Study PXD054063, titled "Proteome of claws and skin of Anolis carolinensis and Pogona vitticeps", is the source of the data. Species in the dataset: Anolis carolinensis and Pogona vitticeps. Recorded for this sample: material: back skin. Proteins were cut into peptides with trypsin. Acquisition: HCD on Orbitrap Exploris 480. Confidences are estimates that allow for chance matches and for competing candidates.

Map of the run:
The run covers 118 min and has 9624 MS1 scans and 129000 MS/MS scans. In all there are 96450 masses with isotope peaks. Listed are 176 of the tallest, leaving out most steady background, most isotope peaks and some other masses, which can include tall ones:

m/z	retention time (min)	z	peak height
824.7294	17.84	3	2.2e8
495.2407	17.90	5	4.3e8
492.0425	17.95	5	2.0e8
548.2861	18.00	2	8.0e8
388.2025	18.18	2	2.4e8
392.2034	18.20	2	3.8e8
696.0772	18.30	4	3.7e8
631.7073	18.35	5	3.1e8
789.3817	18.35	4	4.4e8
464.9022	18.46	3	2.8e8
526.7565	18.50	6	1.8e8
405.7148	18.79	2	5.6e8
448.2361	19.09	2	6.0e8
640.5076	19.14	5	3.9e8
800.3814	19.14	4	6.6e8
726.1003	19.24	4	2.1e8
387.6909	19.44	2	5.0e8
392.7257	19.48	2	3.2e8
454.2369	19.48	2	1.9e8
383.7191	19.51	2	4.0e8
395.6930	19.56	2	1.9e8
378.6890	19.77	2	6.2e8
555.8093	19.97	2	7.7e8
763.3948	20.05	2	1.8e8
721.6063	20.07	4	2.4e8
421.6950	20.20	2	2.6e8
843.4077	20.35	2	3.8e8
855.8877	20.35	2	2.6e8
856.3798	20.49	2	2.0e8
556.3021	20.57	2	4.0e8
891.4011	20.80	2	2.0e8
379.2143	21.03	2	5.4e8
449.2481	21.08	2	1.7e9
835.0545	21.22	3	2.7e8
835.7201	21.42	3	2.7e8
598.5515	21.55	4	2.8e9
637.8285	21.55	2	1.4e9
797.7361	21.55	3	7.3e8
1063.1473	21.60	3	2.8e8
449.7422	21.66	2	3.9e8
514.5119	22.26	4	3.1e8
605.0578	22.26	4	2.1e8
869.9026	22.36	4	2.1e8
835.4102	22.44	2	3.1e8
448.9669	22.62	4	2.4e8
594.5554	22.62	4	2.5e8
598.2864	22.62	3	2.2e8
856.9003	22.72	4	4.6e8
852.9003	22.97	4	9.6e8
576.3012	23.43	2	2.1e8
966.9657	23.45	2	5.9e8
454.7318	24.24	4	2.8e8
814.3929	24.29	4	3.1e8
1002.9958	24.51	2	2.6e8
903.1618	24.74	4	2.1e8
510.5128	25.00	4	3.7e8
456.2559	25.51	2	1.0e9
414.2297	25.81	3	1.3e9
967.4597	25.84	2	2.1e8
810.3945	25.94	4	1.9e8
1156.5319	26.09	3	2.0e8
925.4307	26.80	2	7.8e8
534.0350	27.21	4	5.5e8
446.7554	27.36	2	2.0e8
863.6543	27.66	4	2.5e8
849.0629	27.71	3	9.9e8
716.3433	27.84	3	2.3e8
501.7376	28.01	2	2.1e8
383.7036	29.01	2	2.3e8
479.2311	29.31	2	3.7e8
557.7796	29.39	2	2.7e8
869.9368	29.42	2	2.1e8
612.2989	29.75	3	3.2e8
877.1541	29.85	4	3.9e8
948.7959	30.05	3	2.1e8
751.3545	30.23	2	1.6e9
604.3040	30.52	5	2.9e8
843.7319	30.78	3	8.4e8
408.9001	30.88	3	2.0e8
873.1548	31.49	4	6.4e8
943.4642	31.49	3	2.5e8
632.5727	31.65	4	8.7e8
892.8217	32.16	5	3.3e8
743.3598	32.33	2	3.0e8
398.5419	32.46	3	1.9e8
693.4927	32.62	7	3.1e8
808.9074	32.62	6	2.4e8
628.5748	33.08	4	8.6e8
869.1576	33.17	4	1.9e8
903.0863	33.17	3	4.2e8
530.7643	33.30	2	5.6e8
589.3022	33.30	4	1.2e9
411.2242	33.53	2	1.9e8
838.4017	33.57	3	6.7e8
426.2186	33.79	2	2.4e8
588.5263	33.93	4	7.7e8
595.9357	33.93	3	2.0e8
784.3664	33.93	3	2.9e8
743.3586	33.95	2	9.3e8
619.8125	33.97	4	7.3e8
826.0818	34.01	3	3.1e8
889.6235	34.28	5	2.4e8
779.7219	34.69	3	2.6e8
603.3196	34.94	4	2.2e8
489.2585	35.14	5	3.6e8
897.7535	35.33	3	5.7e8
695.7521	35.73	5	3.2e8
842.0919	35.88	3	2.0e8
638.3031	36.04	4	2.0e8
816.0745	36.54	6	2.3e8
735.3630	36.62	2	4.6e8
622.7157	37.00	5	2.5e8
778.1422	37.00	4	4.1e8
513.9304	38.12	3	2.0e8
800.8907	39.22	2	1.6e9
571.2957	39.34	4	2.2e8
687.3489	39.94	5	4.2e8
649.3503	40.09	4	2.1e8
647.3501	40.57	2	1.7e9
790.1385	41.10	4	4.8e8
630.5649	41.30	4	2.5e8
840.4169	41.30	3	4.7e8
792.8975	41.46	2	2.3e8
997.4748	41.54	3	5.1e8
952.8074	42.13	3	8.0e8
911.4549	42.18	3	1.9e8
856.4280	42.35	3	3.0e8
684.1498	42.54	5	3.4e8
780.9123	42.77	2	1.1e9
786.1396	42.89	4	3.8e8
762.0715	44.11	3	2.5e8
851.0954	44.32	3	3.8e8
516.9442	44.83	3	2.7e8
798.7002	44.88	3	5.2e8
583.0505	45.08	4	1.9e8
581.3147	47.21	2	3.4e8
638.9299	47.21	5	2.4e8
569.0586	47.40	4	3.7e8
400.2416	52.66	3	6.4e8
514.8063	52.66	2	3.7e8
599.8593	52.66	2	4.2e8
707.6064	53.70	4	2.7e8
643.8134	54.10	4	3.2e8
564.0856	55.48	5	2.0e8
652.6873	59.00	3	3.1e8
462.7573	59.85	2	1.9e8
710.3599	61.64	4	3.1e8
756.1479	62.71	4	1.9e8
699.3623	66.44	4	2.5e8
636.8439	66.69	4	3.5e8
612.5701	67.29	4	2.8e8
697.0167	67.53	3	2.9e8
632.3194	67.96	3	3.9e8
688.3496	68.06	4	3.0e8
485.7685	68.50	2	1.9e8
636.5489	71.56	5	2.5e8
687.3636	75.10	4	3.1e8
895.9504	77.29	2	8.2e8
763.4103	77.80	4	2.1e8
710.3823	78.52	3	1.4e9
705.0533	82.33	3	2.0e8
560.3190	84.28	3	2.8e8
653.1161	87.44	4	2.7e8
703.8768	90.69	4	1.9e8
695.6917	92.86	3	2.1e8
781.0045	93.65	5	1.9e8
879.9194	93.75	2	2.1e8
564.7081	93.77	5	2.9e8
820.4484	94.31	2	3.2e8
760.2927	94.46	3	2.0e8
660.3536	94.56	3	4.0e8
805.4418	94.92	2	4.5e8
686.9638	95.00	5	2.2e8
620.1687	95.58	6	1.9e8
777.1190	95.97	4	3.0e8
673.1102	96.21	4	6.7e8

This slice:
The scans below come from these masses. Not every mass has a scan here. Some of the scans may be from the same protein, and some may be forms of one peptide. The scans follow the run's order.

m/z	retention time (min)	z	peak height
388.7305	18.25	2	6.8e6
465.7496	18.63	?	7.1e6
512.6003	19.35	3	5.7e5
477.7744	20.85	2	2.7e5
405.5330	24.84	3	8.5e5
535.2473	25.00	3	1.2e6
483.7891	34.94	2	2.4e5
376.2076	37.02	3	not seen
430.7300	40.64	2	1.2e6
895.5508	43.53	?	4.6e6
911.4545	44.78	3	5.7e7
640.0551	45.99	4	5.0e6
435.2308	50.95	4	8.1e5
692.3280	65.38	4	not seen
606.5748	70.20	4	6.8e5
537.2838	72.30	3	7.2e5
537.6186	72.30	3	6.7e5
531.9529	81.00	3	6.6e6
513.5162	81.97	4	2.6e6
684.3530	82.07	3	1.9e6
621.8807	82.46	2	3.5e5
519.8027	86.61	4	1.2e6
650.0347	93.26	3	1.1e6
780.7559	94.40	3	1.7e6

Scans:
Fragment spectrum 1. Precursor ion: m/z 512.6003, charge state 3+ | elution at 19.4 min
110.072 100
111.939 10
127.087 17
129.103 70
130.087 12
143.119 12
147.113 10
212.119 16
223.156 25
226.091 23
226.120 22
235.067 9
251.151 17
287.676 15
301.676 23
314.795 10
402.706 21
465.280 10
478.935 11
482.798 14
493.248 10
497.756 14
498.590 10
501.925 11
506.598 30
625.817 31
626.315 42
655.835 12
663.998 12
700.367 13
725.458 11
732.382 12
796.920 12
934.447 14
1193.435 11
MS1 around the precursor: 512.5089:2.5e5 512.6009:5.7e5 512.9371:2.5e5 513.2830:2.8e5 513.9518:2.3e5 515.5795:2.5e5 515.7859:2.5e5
Assignments: 147.113 = y(1) | 732.382 = y(6) | 934.447 = y(8) | 251.151 = b(2) | 465.280 = b(4) | 301.676 = b(5)²⁺ | 402.706 = b(7)²⁺ | 129.103 = y(1)-H2O | 130.087 = y(1)-NH3 | 223.156 = a(2) | 506.598 = p-H2O³⁺ | 110.072 = Imm-H
Candidate peptides:
#1 HLLTHSDVDKNEK 85%
#2 none of these 15%
Source protein: Reticulocalbin-3 (RCN3, A0A6J0TQ85)

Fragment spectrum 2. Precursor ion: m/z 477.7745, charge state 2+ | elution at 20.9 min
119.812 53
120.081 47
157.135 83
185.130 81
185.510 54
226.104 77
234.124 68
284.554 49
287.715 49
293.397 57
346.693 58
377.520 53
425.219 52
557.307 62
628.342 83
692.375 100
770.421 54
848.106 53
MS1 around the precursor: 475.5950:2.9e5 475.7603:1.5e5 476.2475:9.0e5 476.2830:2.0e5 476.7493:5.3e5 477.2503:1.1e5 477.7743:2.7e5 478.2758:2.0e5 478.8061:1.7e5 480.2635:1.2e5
Assignments: 557.307 = y(6) | 628.342 = y(7) | 770.421 = y(9) | 185.130 = b(2) | 157.135 = a(2)
Candidate peptides:
#1 LAAAAAGQGPK 80%
#2 none of these 20%
Source protein: Protein phosphatase inhibitor 2 isoform X3 (PPP1R2, A0ABM5G4F4), if the peptide is right

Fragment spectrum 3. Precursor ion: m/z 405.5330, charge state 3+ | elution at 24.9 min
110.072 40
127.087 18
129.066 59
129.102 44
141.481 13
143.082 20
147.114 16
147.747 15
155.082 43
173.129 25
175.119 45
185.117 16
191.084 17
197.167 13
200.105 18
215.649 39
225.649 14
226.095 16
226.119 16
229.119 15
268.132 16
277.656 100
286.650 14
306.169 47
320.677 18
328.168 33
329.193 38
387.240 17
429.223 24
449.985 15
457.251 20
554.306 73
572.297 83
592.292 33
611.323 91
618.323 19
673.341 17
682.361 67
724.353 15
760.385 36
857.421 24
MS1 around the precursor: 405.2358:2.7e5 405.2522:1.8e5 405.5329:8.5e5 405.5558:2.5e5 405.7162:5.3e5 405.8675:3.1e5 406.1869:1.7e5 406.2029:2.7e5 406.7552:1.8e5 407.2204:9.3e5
Assignments: 175.119 = y(1) | 572.297 = y(4) | 286.650 = y(4)²⁺ | 673.341 = y(5) | 760.385 = y(6) | 857.421 = y(7) | 429.223 = y(7)²⁺ | 229.119 = b(2) | 328.168 = y(5)-H2O²⁺ | 110.072 = Imm-H
Candidate peptides:
#1 IDEPSTPYHR 95%
Source protein: Protein phosphatase inhibitor 2 isoform X3 (PPP1R2, A0ABM5G4F4)

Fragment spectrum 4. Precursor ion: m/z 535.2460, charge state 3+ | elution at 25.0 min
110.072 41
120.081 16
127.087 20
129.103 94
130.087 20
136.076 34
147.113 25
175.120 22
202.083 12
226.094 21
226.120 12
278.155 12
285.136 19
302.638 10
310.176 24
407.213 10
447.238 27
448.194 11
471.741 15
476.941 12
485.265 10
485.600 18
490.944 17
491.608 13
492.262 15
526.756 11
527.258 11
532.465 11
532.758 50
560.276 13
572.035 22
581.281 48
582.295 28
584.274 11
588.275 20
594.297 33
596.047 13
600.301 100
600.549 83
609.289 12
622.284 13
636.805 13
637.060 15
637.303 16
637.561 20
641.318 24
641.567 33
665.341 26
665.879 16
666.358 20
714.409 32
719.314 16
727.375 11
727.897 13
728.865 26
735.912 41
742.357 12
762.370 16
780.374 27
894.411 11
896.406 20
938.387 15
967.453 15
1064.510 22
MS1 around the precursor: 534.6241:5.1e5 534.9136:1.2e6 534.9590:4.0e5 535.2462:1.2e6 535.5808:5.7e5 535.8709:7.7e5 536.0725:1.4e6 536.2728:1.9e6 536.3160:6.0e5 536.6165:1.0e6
Assignments: 147.113 = y(1) | 310.176 = y(2) | 447.238 = y(3) | 594.297 = y(4) | 665.341 = y(5) | 780.374 = y(6) | 894.411 = y(7) | 622.284 = b(5) | 938.387 = b(8) | 129.103 = y(1)-H2O | 130.087 = y(1)-NH3 | 302.638 = b(5)-H2O²⁺ | 110.072 = Imm-H | 120.081 = Imm-F | 136.076 = Imm-Y
Candidate peptides:
#1 KYNSESNDAFHYK with an M+1 precursor 99%
Source protein: T-kininogen 1-like (LOC110088341, A0A6J0V005)

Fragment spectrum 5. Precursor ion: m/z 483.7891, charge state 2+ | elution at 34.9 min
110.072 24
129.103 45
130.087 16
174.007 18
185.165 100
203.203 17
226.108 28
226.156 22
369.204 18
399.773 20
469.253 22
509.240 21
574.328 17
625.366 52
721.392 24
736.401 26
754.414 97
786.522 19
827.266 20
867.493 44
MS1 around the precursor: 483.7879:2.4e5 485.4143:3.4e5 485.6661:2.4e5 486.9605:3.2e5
Assignments: 625.366 = y(5) | 754.414 = y(6) | 867.493 = y(7) | 721.392 = b(6) | 129.103 = y(1)-H2O | 130.087 = y(1)-NH3 | 736.401 = y(6)-H2O | 185.165 = a(2) | 110.072 = Imm-H
Candidate peptides:
#1 VLELEHVK 90%
Source protein: Serine/threonine-protein phosphatase 2A 65 kDa regulatory subunit A alpha isoform (PPP2R1A, A0A6J0UXY1)

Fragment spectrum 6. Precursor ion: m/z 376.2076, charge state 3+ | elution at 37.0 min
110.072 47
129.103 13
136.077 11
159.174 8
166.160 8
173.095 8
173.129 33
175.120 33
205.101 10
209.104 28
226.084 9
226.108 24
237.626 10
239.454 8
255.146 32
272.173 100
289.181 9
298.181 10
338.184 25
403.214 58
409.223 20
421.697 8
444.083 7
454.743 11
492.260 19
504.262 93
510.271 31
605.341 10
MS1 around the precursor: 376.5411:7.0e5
Assignments: 175.120 = y(1) | 272.173 = y(2) | 403.214 = y(3) | 504.262 = y(4) | 338.184 = b(3) | 409.223 = b(4) | 510.271 = b(5) | 255.146 = y(2)-NH3 | 454.743 = y(8)-H2O²⁺ | 492.260 = b(5)-H2O | 605.341 = b(6)-H2O | 173.129 = a(2) | 209.104 = int. HA | 110.072 = Imm-H
Candidate peptides:
#1 TVHATLTMPR 99%
Source protein: Pigment epithelium-derived factor isoform X1 (SERPINF1, A0ABM5ENV3)

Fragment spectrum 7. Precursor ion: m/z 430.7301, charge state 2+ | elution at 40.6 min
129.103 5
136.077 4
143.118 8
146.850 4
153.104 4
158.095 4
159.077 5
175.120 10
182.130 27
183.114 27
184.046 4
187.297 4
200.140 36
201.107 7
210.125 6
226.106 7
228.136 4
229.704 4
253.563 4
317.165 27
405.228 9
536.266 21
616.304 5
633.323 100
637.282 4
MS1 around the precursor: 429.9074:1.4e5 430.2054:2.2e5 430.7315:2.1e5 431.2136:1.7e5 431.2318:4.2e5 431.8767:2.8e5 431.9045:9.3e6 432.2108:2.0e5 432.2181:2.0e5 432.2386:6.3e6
Assignments: 175.120 = y(1) | 405.228 = y(3) | 536.266 = y(4) | 633.323 = y(5) | 317.165 = y(5)²⁺ | 228.136 = b(2) | 158.095 = y(1)-NH3 | 210.125 = b(2)-H2O | 200.140 = a(2)
Candidate peptides:
#1 QVPMMVR 95%
Source protein: Serpin B11-like (LOC140706843, A0ABM5GAH5)

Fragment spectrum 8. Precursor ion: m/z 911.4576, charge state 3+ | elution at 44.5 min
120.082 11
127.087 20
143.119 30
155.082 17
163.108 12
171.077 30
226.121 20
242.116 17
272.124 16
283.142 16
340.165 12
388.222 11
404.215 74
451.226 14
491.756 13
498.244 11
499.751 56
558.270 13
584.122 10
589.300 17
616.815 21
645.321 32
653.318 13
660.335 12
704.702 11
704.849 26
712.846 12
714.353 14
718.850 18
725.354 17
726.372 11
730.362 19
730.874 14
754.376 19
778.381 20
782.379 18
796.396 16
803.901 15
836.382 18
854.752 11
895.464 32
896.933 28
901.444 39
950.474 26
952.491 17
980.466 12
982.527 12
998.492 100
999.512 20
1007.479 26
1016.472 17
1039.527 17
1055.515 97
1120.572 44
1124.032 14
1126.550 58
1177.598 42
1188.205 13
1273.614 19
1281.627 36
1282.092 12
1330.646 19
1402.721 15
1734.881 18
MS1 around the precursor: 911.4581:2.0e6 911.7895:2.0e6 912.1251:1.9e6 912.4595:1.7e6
Assignments: none made
Candidate peptides: unidentified

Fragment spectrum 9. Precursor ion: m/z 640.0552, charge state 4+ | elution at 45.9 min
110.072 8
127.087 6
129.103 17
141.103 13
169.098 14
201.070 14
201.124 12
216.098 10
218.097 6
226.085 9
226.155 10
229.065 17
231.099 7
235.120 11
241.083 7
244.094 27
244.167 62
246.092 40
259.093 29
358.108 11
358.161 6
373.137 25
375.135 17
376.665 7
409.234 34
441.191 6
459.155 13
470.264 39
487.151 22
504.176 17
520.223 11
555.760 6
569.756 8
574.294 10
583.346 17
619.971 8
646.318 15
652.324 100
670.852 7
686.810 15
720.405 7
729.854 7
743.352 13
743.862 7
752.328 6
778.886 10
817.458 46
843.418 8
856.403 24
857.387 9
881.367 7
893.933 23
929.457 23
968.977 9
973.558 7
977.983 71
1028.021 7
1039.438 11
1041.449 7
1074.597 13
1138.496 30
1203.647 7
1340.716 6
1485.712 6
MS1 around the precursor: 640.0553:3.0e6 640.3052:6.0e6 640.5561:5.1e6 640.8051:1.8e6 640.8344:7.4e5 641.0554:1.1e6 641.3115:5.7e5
Assignments: 244.167 = y(2) | 470.264 = y(4) | 583.346 = y(5) | 720.405 = y(6) | 817.458 = y(7) | 409.234 = y(7)²⁺ | 973.558 = y(9) | 1074.597 = y(10) | 1203.647 = y(11) | 1340.716 = y(12) | 670.852 = y(12)²⁺ | 778.886 = y(14)²⁺ | 843.418 = y(15)²⁺ | 893.933 = y(16)²⁺ | 929.457 = y(17)²⁺ | 619.971 = y(17)³⁺ | 977.983 = y(18)²⁺ | 652.324 = y(18)³⁺ | 246.092 = b(2) | 375.135 = b(3) | 504.176 = b(4) | 129.103 = y(1)-H2O | 226.155 = y(2)-H2O | 968.977 = y(18)-H2O²⁺ | 229.065 = b(2)-NH3 | 358.108 = b(3)-NH3 | 487.151 = b(4)-NH3 | 218.097 = a(2) | 141.103 = int. PA-CO | 169.098 = int. PA | 216.098 = int. NE-CO | 226.085 = int. NE-H2O | 231.099 = int. TE | 235.120 = int. PH | 241.083 = int. EE-H2O | 244.094 = int. NE | 259.093 = int. EE | 358.161 = int. EEV | 373.137 = int. NEE | 110.072 = Imm-H
Candidate peptides:
#1 MNEEVPATESEHETGVPHLPEPK 99%
Source protein: T-kininogen 1-like (LOC110088341, A0A6J0V005)

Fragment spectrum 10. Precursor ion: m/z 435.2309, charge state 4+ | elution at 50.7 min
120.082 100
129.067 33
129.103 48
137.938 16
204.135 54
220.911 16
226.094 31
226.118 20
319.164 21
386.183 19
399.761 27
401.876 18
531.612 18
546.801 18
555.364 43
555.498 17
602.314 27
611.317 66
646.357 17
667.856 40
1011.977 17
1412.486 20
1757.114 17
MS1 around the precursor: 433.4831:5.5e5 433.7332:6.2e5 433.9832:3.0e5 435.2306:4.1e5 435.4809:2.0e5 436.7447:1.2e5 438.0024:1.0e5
Assignments: 204.135 = y(2) | 319.164 = y(3) | 546.801 = y(9)²⁺ | 611.317 = y(10)²⁺ | 667.856 = y(11)²⁺ | 129.103 = y(1)-H2O | 602.314 = y(10)-H2O²⁺ | 386.183 = b(3)-H2O | 120.082 = Imm-F
Candidate peptides:
#1 QQFLEFRDLNKDGK 90%
Source protein: Reticulocalbin-3 (RCN3, A0A6J0TQ85)

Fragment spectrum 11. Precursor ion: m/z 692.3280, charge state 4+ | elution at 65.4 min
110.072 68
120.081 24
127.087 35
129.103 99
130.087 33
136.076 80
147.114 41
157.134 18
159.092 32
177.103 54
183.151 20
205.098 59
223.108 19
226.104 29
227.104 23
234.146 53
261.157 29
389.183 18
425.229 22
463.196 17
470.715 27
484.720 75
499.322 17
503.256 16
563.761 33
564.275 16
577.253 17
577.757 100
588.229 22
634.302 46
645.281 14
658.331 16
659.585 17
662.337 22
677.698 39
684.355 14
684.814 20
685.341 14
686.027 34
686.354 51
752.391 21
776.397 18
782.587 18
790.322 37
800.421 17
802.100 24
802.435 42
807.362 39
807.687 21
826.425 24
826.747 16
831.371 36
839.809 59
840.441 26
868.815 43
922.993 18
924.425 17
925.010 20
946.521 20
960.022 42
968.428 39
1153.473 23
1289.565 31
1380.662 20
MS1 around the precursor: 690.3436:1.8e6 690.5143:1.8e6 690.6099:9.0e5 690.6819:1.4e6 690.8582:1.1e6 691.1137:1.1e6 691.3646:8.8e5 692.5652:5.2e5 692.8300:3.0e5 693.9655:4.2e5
Assignments: 147.114 = y(1) | 234.146 = y(2) | 662.337 = y(6) | 1289.565 = y(11) | 645.281 = y(11)²⁺ | 831.371 = b(7) | 968.428 = b(8) | 484.720 = b(8)²⁺ | 577.757 = b(9)²⁺ | 634.302 = b(10)²⁺ | 1380.662 = b(11) | 129.103 = y(1)-H2O | 130.087 = y(1)-NH3 | 684.814 = y(12)-H2O²⁺ | 588.229 = int. PPDYD | 110.072 = Imm-H | 136.076 = Imm-Y | 159.092 = Imm-W
Candidate peptides:
#1 MDREEIGHWILPPDYDHAEVESK 90%
Source protein: Reticulocalbin-3 (RCN3, A0A6J0TQ85)

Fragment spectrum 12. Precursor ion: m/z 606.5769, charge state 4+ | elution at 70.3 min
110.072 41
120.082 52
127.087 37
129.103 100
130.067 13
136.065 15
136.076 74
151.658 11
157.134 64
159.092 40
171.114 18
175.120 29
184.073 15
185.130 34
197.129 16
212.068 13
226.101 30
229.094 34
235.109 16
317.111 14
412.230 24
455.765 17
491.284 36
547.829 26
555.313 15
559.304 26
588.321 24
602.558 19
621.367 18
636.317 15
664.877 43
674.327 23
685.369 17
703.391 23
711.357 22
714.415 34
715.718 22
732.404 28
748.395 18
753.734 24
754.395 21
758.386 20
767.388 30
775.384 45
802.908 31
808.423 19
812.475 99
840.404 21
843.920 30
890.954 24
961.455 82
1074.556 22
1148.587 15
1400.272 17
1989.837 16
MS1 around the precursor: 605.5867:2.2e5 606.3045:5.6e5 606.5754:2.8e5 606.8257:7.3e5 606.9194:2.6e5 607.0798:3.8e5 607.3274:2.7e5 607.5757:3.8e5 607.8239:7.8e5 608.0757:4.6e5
Assignments: 175.120 = y(1) | 455.765 = y(9)²⁺ | 491.284 = y(10)²⁺ | 547.829 = y(11)²⁺ | 621.367 = y(12)²⁺ | 664.877 = y(13)²⁺ | 714.415 = y(14)²⁺ | 812.475 = y(16)²⁺ | 703.391 = y(21)³⁺ | 732.404 = y(22)³⁺ | 229.094 = b(2) | 212.068 = b(2)-NH3 | 748.395 = b(15)-H2O²⁺ | 120.082 = Imm-F
Candidate peptides:
#1 NNSGPDSKPVVSFIAGVTAPPGRR 90%
Source protein: Succinate--CoA ligase [ADP/GDP-forming] subunit alpha, mitochondrial (SUCLG1, A0A6J0VF83)

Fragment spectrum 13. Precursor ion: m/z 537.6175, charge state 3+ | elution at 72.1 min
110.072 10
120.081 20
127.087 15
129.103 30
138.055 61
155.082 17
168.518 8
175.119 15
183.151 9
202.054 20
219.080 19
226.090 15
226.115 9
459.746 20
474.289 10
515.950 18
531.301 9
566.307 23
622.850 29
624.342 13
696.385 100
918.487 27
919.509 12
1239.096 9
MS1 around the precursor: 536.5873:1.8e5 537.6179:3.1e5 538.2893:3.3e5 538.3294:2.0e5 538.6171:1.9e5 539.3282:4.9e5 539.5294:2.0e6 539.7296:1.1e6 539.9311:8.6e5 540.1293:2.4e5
Assignments: 175.119 = y(1) | 918.487 = y(8) | 459.746 = y(8)²⁺ | 566.307 = y(10)²⁺ | 622.850 = y(11)²⁺ | 696.385 = y(12)²⁺ | 219.080 = b(2) | 155.082 = b(2)-CH4SO | 515.950 = p-CH4SO³⁺ | 120.081 = Imm-F
Candidate peptides:
#1 AM[+15.9949]FLGRPPGFTPFR with an M+1 precursor 90%
Source protein: T-kininogen 1-like (LOC110088341, A0A6J0V005)

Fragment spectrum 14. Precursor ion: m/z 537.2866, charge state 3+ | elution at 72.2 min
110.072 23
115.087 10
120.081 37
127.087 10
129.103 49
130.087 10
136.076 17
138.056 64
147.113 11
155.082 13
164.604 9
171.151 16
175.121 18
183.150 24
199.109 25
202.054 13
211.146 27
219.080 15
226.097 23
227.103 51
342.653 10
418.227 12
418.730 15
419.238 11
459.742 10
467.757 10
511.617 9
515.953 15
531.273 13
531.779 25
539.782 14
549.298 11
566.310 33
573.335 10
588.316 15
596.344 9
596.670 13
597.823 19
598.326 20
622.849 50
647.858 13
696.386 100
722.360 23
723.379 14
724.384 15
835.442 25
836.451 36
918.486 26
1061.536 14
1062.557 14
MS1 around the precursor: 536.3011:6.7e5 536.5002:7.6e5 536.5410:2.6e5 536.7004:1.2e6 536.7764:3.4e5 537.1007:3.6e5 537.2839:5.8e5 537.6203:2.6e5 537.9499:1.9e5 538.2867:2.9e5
Assignments: 175.121 = y(1) | 419.238 = y(3) | 724.384 = y(6) | 918.486 = y(8) | 459.742 = y(8)²⁺ | 566.310 = y(10)²⁺ | 622.849 = y(11)²⁺ | 696.386 = y(12)²⁺ | 219.080 = b(2) | 155.082 = b(2)-CH4SO | 515.953 = p-CH4SO³⁺ | 531.273 = p-H2O³⁺ | 120.081 = Imm-F
Candidate peptides:
#1 AM[+15.9949]FLGRPPGFTPFR 99%
Source protein: T-kininogen 1-like (LOC110088341, A0A6J0V005)

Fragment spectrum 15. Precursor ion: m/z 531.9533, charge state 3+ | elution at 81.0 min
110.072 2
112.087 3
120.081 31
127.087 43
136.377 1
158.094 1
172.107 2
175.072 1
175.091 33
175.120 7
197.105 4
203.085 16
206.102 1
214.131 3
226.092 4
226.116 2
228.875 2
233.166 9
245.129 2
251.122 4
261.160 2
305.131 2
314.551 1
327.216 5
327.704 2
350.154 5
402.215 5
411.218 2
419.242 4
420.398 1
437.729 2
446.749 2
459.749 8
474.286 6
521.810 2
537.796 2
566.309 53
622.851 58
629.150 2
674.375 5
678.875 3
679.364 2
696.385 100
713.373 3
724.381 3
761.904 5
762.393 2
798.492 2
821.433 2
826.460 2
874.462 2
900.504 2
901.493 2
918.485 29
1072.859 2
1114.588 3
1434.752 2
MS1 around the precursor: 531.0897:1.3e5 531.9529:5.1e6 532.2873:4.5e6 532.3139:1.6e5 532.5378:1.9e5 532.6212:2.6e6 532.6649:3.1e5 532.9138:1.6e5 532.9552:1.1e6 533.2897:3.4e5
Compared with scan 14, this peptide measures about 16.00 Da lighter. The peaks in common include that scan's y(1), y(3), y(6), y(8), y(8)²⁺, y(10)²⁺, y(11)²⁺ and y(12)²⁺. Shifted by that mass: scan 14's b(2) to 203.085.
Assignments: 175.120 = y(1) | 419.242 = y(3) | 724.381 = y(6) | 821.433 = y(7) | 411.218 = y(7)²⁺ | 918.485 = y(8) | 459.749 = y(8)²⁺ | 537.796 = y(9)²⁺ | 566.309 = y(10)²⁺ | 622.851 = y(11)²⁺ | 696.385 = y(12)²⁺ | 761.904 = y(13)²⁺ | 203.085 = b(2) | 350.154 = b(3) | 158.094 = y(1)-NH3 | 402.215 = y(3)-NH3 | 1114.588 = y(10)-NH3 | 175.091 = a(2) | 214.131 = int. GR | 233.166 = int. FL-CO | 245.129 = int. PF | 261.160 = int. FL | 327.216 = int. LGR | 474.286 = int. FLGR | 112.087 = Imm-R-NH3 | 120.081 = Imm-F
Candidate peptides:
#1 AMFLGRPPGFTPFR 99%
Source protein: T-kininogen 1-like (LOC110088341, A0A6J0V005)

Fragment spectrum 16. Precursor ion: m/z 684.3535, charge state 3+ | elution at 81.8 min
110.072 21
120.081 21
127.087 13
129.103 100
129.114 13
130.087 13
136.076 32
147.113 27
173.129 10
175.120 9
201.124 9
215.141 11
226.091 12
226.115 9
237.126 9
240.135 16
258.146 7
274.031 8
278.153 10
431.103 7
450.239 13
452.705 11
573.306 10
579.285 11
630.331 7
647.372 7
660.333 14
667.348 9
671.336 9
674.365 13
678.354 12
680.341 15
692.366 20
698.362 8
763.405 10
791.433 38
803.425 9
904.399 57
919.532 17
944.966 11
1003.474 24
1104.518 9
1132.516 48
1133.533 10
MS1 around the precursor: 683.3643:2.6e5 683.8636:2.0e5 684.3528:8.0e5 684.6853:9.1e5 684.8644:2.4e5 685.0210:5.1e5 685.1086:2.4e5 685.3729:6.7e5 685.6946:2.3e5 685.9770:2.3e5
Assignments: 147.113 = y(1) | 278.153 = y(2) | 450.239 = y(4) | 579.285 = y(5) | 692.366 = y(6) | 791.433 = y(7) | 919.532 = y(8) | 201.124 = b(2) | 573.306 = b(5) | 660.333 = b(6) | 904.399 = b(8) | 452.705 = b(8)²⁺ | 1003.474 = b(9) | 1132.516 = b(10) | 680.341 = b(12)²⁺ | 129.103 = y(1)-H2O | 130.087 = y(1)-NH3 | 674.365 = y(6)-H2O | 671.336 = b(12)-H2O²⁺ | 173.129 = a(2) | 1104.518 = a(10) | 678.354 = p-H2O³⁺ | 240.135 = int. EK-H2O | 258.146 = int. EK | 129.114 = Imm-R
Candidate peptides:
#1 SIRTDSEDVEKVLEATMK 99%
Source protein: T-kininogen 1-like (LOC110088341, A0A6J0V005)

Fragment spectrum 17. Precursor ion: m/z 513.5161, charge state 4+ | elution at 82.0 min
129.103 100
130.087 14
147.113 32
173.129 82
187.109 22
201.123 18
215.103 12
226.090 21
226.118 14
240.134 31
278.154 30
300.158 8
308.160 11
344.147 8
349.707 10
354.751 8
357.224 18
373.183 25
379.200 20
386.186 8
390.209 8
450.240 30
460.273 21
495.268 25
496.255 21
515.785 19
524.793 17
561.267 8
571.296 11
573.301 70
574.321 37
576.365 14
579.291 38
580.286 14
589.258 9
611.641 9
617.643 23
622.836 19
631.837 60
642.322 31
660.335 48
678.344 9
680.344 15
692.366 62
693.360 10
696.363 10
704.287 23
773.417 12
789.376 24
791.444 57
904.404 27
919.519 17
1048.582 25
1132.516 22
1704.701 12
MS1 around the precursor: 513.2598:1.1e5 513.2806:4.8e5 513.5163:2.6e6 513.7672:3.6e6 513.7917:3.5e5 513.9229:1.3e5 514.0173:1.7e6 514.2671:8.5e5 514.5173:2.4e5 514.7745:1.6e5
The same neutral mass as scan 16, at another charge and at about the same time. Shared peaks include that scan's b(12)²⁺, y(1), y(2), y(4), y(5), y(6), y(7) and y(8).
Assignments: 147.113 = y(1) | 278.154 = y(2) | 379.200 = y(3) | 450.240 = y(4) | 579.291 = y(5) | 692.366 = y(6) | 791.444 = y(7) | 919.519 = y(8) | 460.273 = y(8)²⁺ | 1048.582 = y(9) | 524.793 = y(9)²⁺ | 574.321 = y(10)²⁺ | 631.837 = y(11)²⁺ | 696.363 = y(12)²⁺ | 617.643 = y(16)³⁺ | 201.123 = b(2) | 357.224 = b(3) | 573.301 = b(5) | 660.335 = b(6) | 789.376 = b(7) | 904.404 = b(8) | 1132.516 = b(10) | 680.344 = b(12)²⁺ | 129.103 = y(1)-H2O | 130.087 = y(1)-NH3 | 561.267 = y(5)-H2O | 773.417 = y(7)-H2O | 515.785 = y(9)-H2O²⁺ | 622.836 = y(11)-H2O²⁺ | 642.322 = b(6)-H2O | 386.186 = b(7)-H2O²⁺ | 173.129 = a(2) | 187.109 = int. DV-CO | 215.103 = int. DV | 344.147 = int. EDV | 373.183 = int. RTD
Candidate peptides:
#1 SIRTDSEDVEKVLEATMK 99%
Source protein: T-kininogen 1-like (LOC110088341, A0A6J0V005)

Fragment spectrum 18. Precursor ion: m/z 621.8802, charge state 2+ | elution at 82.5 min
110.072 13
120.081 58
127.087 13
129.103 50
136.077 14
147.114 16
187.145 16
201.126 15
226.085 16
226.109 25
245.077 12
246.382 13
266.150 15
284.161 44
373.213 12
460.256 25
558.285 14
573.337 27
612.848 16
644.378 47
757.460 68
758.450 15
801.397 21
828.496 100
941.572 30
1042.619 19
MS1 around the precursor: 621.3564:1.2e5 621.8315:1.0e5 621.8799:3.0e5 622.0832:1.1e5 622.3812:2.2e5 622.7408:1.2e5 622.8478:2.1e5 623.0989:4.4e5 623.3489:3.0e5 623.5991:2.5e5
Assignments: 460.256 = y(4) | 573.337 = y(5) | 644.378 = y(6) | 757.460 = y(7) | 828.496 = y(8) | 941.572 = y(9) | 1042.619 = y(10) | 201.126 = b(2) | 284.161 = b(3)-H2O
Candidate peptides:
#1 LSTIALALGVER 99%
Source protein: Serine/threonine-protein phosphatase 2A 65 kDa regulatory subunit A alpha isoform (PPP2R1A, A0A6J0UXY1)

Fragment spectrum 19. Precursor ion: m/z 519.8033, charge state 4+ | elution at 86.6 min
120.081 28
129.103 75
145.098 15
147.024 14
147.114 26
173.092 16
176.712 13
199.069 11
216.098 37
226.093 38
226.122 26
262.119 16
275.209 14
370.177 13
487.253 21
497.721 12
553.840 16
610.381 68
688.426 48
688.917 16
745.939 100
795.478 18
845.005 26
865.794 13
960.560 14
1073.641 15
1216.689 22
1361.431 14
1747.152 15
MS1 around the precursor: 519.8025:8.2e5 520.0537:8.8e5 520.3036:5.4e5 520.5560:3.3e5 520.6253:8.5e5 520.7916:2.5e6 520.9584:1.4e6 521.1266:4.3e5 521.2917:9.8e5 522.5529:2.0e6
Assignments: 147.114 = y(1) | 275.209 = y(2) | 553.840 = y(9)²⁺ | 610.381 = y(10)²⁺ | 688.426 = y(12)²⁺ | 745.939 = y(13)²⁺ | 795.478 = y(14)²⁺ | 845.005 = y(15)²⁺ | 173.092 = b(2) | 487.253 = b(5) | 129.103 = y(1)-H2O | 370.177 = b(4)-H2O | 145.098 = a(2) | 216.098 = int. SQ | 120.081 = Imm-F
Candidate peptides:
#1 ATSQVVDGVINRITFSIKK 99%
Source protein: T-kininogen 1-like (LOC110088341, A0A6J0V005)

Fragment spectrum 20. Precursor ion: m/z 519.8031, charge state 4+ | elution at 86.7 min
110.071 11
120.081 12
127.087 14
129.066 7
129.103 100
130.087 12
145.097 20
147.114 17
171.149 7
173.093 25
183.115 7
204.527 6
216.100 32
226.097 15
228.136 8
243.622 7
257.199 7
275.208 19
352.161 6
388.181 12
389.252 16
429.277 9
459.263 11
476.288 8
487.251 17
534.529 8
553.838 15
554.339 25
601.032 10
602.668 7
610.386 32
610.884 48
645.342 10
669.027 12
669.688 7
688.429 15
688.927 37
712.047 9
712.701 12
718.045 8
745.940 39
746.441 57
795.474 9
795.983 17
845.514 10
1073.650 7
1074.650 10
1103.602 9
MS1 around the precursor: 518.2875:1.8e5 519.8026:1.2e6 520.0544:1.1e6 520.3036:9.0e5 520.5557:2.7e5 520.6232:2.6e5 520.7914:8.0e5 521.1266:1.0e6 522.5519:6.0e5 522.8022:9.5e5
The same precursor as scan 19 and at about the same time. The peaks in common include that scan's b(5), y(1), y(2), y(9)²⁺, y(10)²⁺, y(12)²⁺, y(13)²⁺ and y(14)²⁺.
Assignments: 147.114 = y(1) | 275.208 = y(2) | 553.838 = y(9)²⁺ | 610.386 = y(10)²⁺ | 688.429 = y(12)²⁺ | 745.940 = y(13)²⁺ | 795.474 = y(14)²⁺ | 173.093 = b(2) | 388.181 = b(4) | 487.251 = b(5) | 129.103 = y(1)-H2O | 130.087 = y(1)-NH3 | 257.199 = y(2)-H2O | 145.097 = a(2) | 476.288 = int. FSIK | 120.081 = Imm-F | 610.884 = y(10)²⁺ 13C | 746.441 = y(13)²⁺ 13C
Candidate peptides:
#1 ATSQVVDGVINRITFSIKK 99%
Source protein: T-kininogen 1-like (LOC110088341, A0A6J0V005)

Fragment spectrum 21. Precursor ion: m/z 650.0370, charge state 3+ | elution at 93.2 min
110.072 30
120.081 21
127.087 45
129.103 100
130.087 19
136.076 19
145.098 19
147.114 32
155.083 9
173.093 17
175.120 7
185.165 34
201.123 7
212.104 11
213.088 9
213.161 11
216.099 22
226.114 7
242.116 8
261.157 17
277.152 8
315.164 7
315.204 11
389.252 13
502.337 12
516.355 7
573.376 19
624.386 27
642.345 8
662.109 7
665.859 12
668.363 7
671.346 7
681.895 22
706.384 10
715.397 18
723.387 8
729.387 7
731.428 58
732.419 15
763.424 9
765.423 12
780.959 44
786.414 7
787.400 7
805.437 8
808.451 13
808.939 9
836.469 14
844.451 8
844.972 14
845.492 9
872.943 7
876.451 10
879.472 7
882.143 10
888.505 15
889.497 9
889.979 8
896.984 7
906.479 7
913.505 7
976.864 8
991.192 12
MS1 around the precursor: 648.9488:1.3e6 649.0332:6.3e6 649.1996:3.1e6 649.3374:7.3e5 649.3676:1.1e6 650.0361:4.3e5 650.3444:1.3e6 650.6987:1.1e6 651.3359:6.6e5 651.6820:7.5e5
Relative to scan 20, this peptide measures about 128.09 Da lighter. Recurring here: that scan's b(2) and y(1). Moved by the same mass, divided by the ion's charge: scan 20's y(12)²⁺ to 624.386 (y(11)²⁺ here), y(13)²⁺ to 681.895 (y(12)²⁺ here), y(14)²⁺ to 731.428 (y(13)²⁺ here).
Assignments: 147.114 = y(1) | 624.386 = y(11)²⁺ | 681.895 = y(12)²⁺ | 731.428 = y(13)²⁺ | 780.959 = y(14)²⁺ | 888.505 = y(16)²⁺ | 173.093 = b(2) | 844.972 = b(16)²⁺ | 129.103 = y(1)-H2O | 130.087 = y(1)-NH3 | 836.469 = y(15)-NH3²⁺ | 155.083 = b(2)-H2O | 242.116 = b(3)-H2O | 668.363 = b(13)-H2O²⁺ | 145.098 = a(2) | 120.081 = Imm-F
Candidate peptides:
#1 ATSQVVDGVINRITFSIK 90%
Source protein: T-kininogen 1-like (LOC110088341, A0A6J0V005)

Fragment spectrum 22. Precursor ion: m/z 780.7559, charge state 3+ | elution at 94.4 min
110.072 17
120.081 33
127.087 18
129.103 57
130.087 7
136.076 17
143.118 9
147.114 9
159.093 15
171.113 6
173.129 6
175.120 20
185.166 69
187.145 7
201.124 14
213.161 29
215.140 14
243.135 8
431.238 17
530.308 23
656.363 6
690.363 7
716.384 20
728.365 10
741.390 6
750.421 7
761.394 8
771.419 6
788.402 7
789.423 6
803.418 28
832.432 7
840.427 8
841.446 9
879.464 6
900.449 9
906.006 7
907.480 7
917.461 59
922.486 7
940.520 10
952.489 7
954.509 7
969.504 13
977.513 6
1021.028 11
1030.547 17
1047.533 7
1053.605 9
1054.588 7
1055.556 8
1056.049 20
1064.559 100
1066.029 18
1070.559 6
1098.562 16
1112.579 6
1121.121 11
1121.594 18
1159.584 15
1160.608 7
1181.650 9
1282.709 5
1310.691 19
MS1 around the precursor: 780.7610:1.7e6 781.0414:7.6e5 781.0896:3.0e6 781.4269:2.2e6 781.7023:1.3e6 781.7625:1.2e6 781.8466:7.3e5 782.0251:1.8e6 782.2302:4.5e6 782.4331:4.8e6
Assignments: 175.120 = y(1) | 431.238 = y(3) | 530.308 = y(4) | 716.384 = y(5) | 803.418 = y(6) | 917.461 = y(7) | 1030.547 = y(8) | 1159.584 = y(9) | 1021.028 = y(17)²⁺ | 1064.559 = y(18)²⁺ | 213.161 = b(2) | 940.520 = b(9) | 1053.605 = b(10) | 1181.650 = b(11) | 1310.691 = b(12) | 1055.556 = y(18)-H2O²⁺ | 1056.049 = y(18)-NH3²⁺ | 1112.579 = y(19)-NH3²⁺ | 185.166 = a(2) | 1282.709 = a(12) | 173.129 = int. LS-CO | 201.124 = int. LS | 215.140 = int. EI-CO | 243.135 = int. EI | 159.093 = Imm-W
Candidate peptides:
#1 VLSGNVRVDLQEINSWVQQR 99%
Source protein: Pigment epithelium-derived factor isoform X1 (SERPINF1, A0ABM5ENV3)

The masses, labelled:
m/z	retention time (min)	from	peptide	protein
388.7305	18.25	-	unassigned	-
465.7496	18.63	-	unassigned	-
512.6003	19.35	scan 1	HLLTHSDVDKNEK	RCN3
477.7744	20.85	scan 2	LAAAAAGQGPK (uncertain)	PPP1R2, if the peptide is right
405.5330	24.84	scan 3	IDEPSTPYHR	PPP1R2
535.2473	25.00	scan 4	KYNSESNDAFHYK with an M+1 precursor	T-kininogen 1-like (A0A6J0V005)
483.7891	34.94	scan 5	VLELEHVK	PPP2R1A
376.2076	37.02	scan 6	TVHATLTMPR	SERPINF1
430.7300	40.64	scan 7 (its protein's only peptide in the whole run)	QVPMMVR	Serpin B11-like (A0ABM5GAH5) (rests on one peptide)
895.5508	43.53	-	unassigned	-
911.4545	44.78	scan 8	unassigned	-
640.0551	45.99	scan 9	MNEEVPATESEHETGVPHLPEPK	T-kininogen 1-like (A0A6J0V005)
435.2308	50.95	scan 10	QQFLEFRDLNKDGK	RCN3
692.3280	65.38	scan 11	MDREEIGHWILPPDYDHAEVESK	RCN3
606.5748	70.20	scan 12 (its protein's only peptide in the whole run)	NNSGPDSKPVVSFIAGVTAPPGRR	SUCLG1 (rests on one peptide)
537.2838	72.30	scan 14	AM[+15.9949]FLGRPPGFTPFR	T-kininogen 1-like (A0A6J0V005)
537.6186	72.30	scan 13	AM[+15.9949]FLGRPPGFTPFR with an M+1 precursor	T-kininogen 1-like (A0A6J0V005)
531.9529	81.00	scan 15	AMFLGRPPGFTPFR	T-kininogen 1-like (A0A6J0V005)
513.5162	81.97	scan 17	SIRTDSEDVEKVLEATMK	T-kininogen 1-like (A0A6J0V005)
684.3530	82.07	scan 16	SIRTDSEDVEKVLEATMK	T-kininogen 1-like (A0A6J0V005)
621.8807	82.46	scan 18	LSTIALALGVER	PPP2R1A
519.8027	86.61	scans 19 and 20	ATSQVVDGVINRITFSIKK	T-kininogen 1-like (A0A6J0V005)
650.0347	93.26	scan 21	ATSQVVDGVINRITFSIK	T-kininogen 1-like (A0A6J0V005)
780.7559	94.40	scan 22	VLSGNVRVDLQEINSWVQQR	SERPINF1

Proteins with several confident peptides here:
- Scans 1, 10 and 11: 3 peptides of Reticulocalbin-3 (RCN3, A0A6J0TQ85). These scans cover residues 241-290 of its 322 residues.
- Scans 4, 9, 13, 14, 15, 16, 17, 19, 20 and 21: 6 peptides of T-kininogen 1-like (LOC110088341, A0A6J0V005). These scans cover residues 174-192, 250-280, 469-482 and 486-508 of its 556 residues.
- Scans 5 and 18: 2 peptides of Serine/threonine-protein phosphatase 2A 65 kDa regulatory subunit A alpha isoform (PPP2R1A, A0A6J0UXY1). These scans cover residues 35-46 and 195-202 of its 589 residues.
- Scans 6 and 22: 2 peptides of Pigment epithelium-derived factor isoform X1 (SERPINF1, A0ABM5ENV3). These scans cover residues 181-200 and 320-329 of its 431 residues.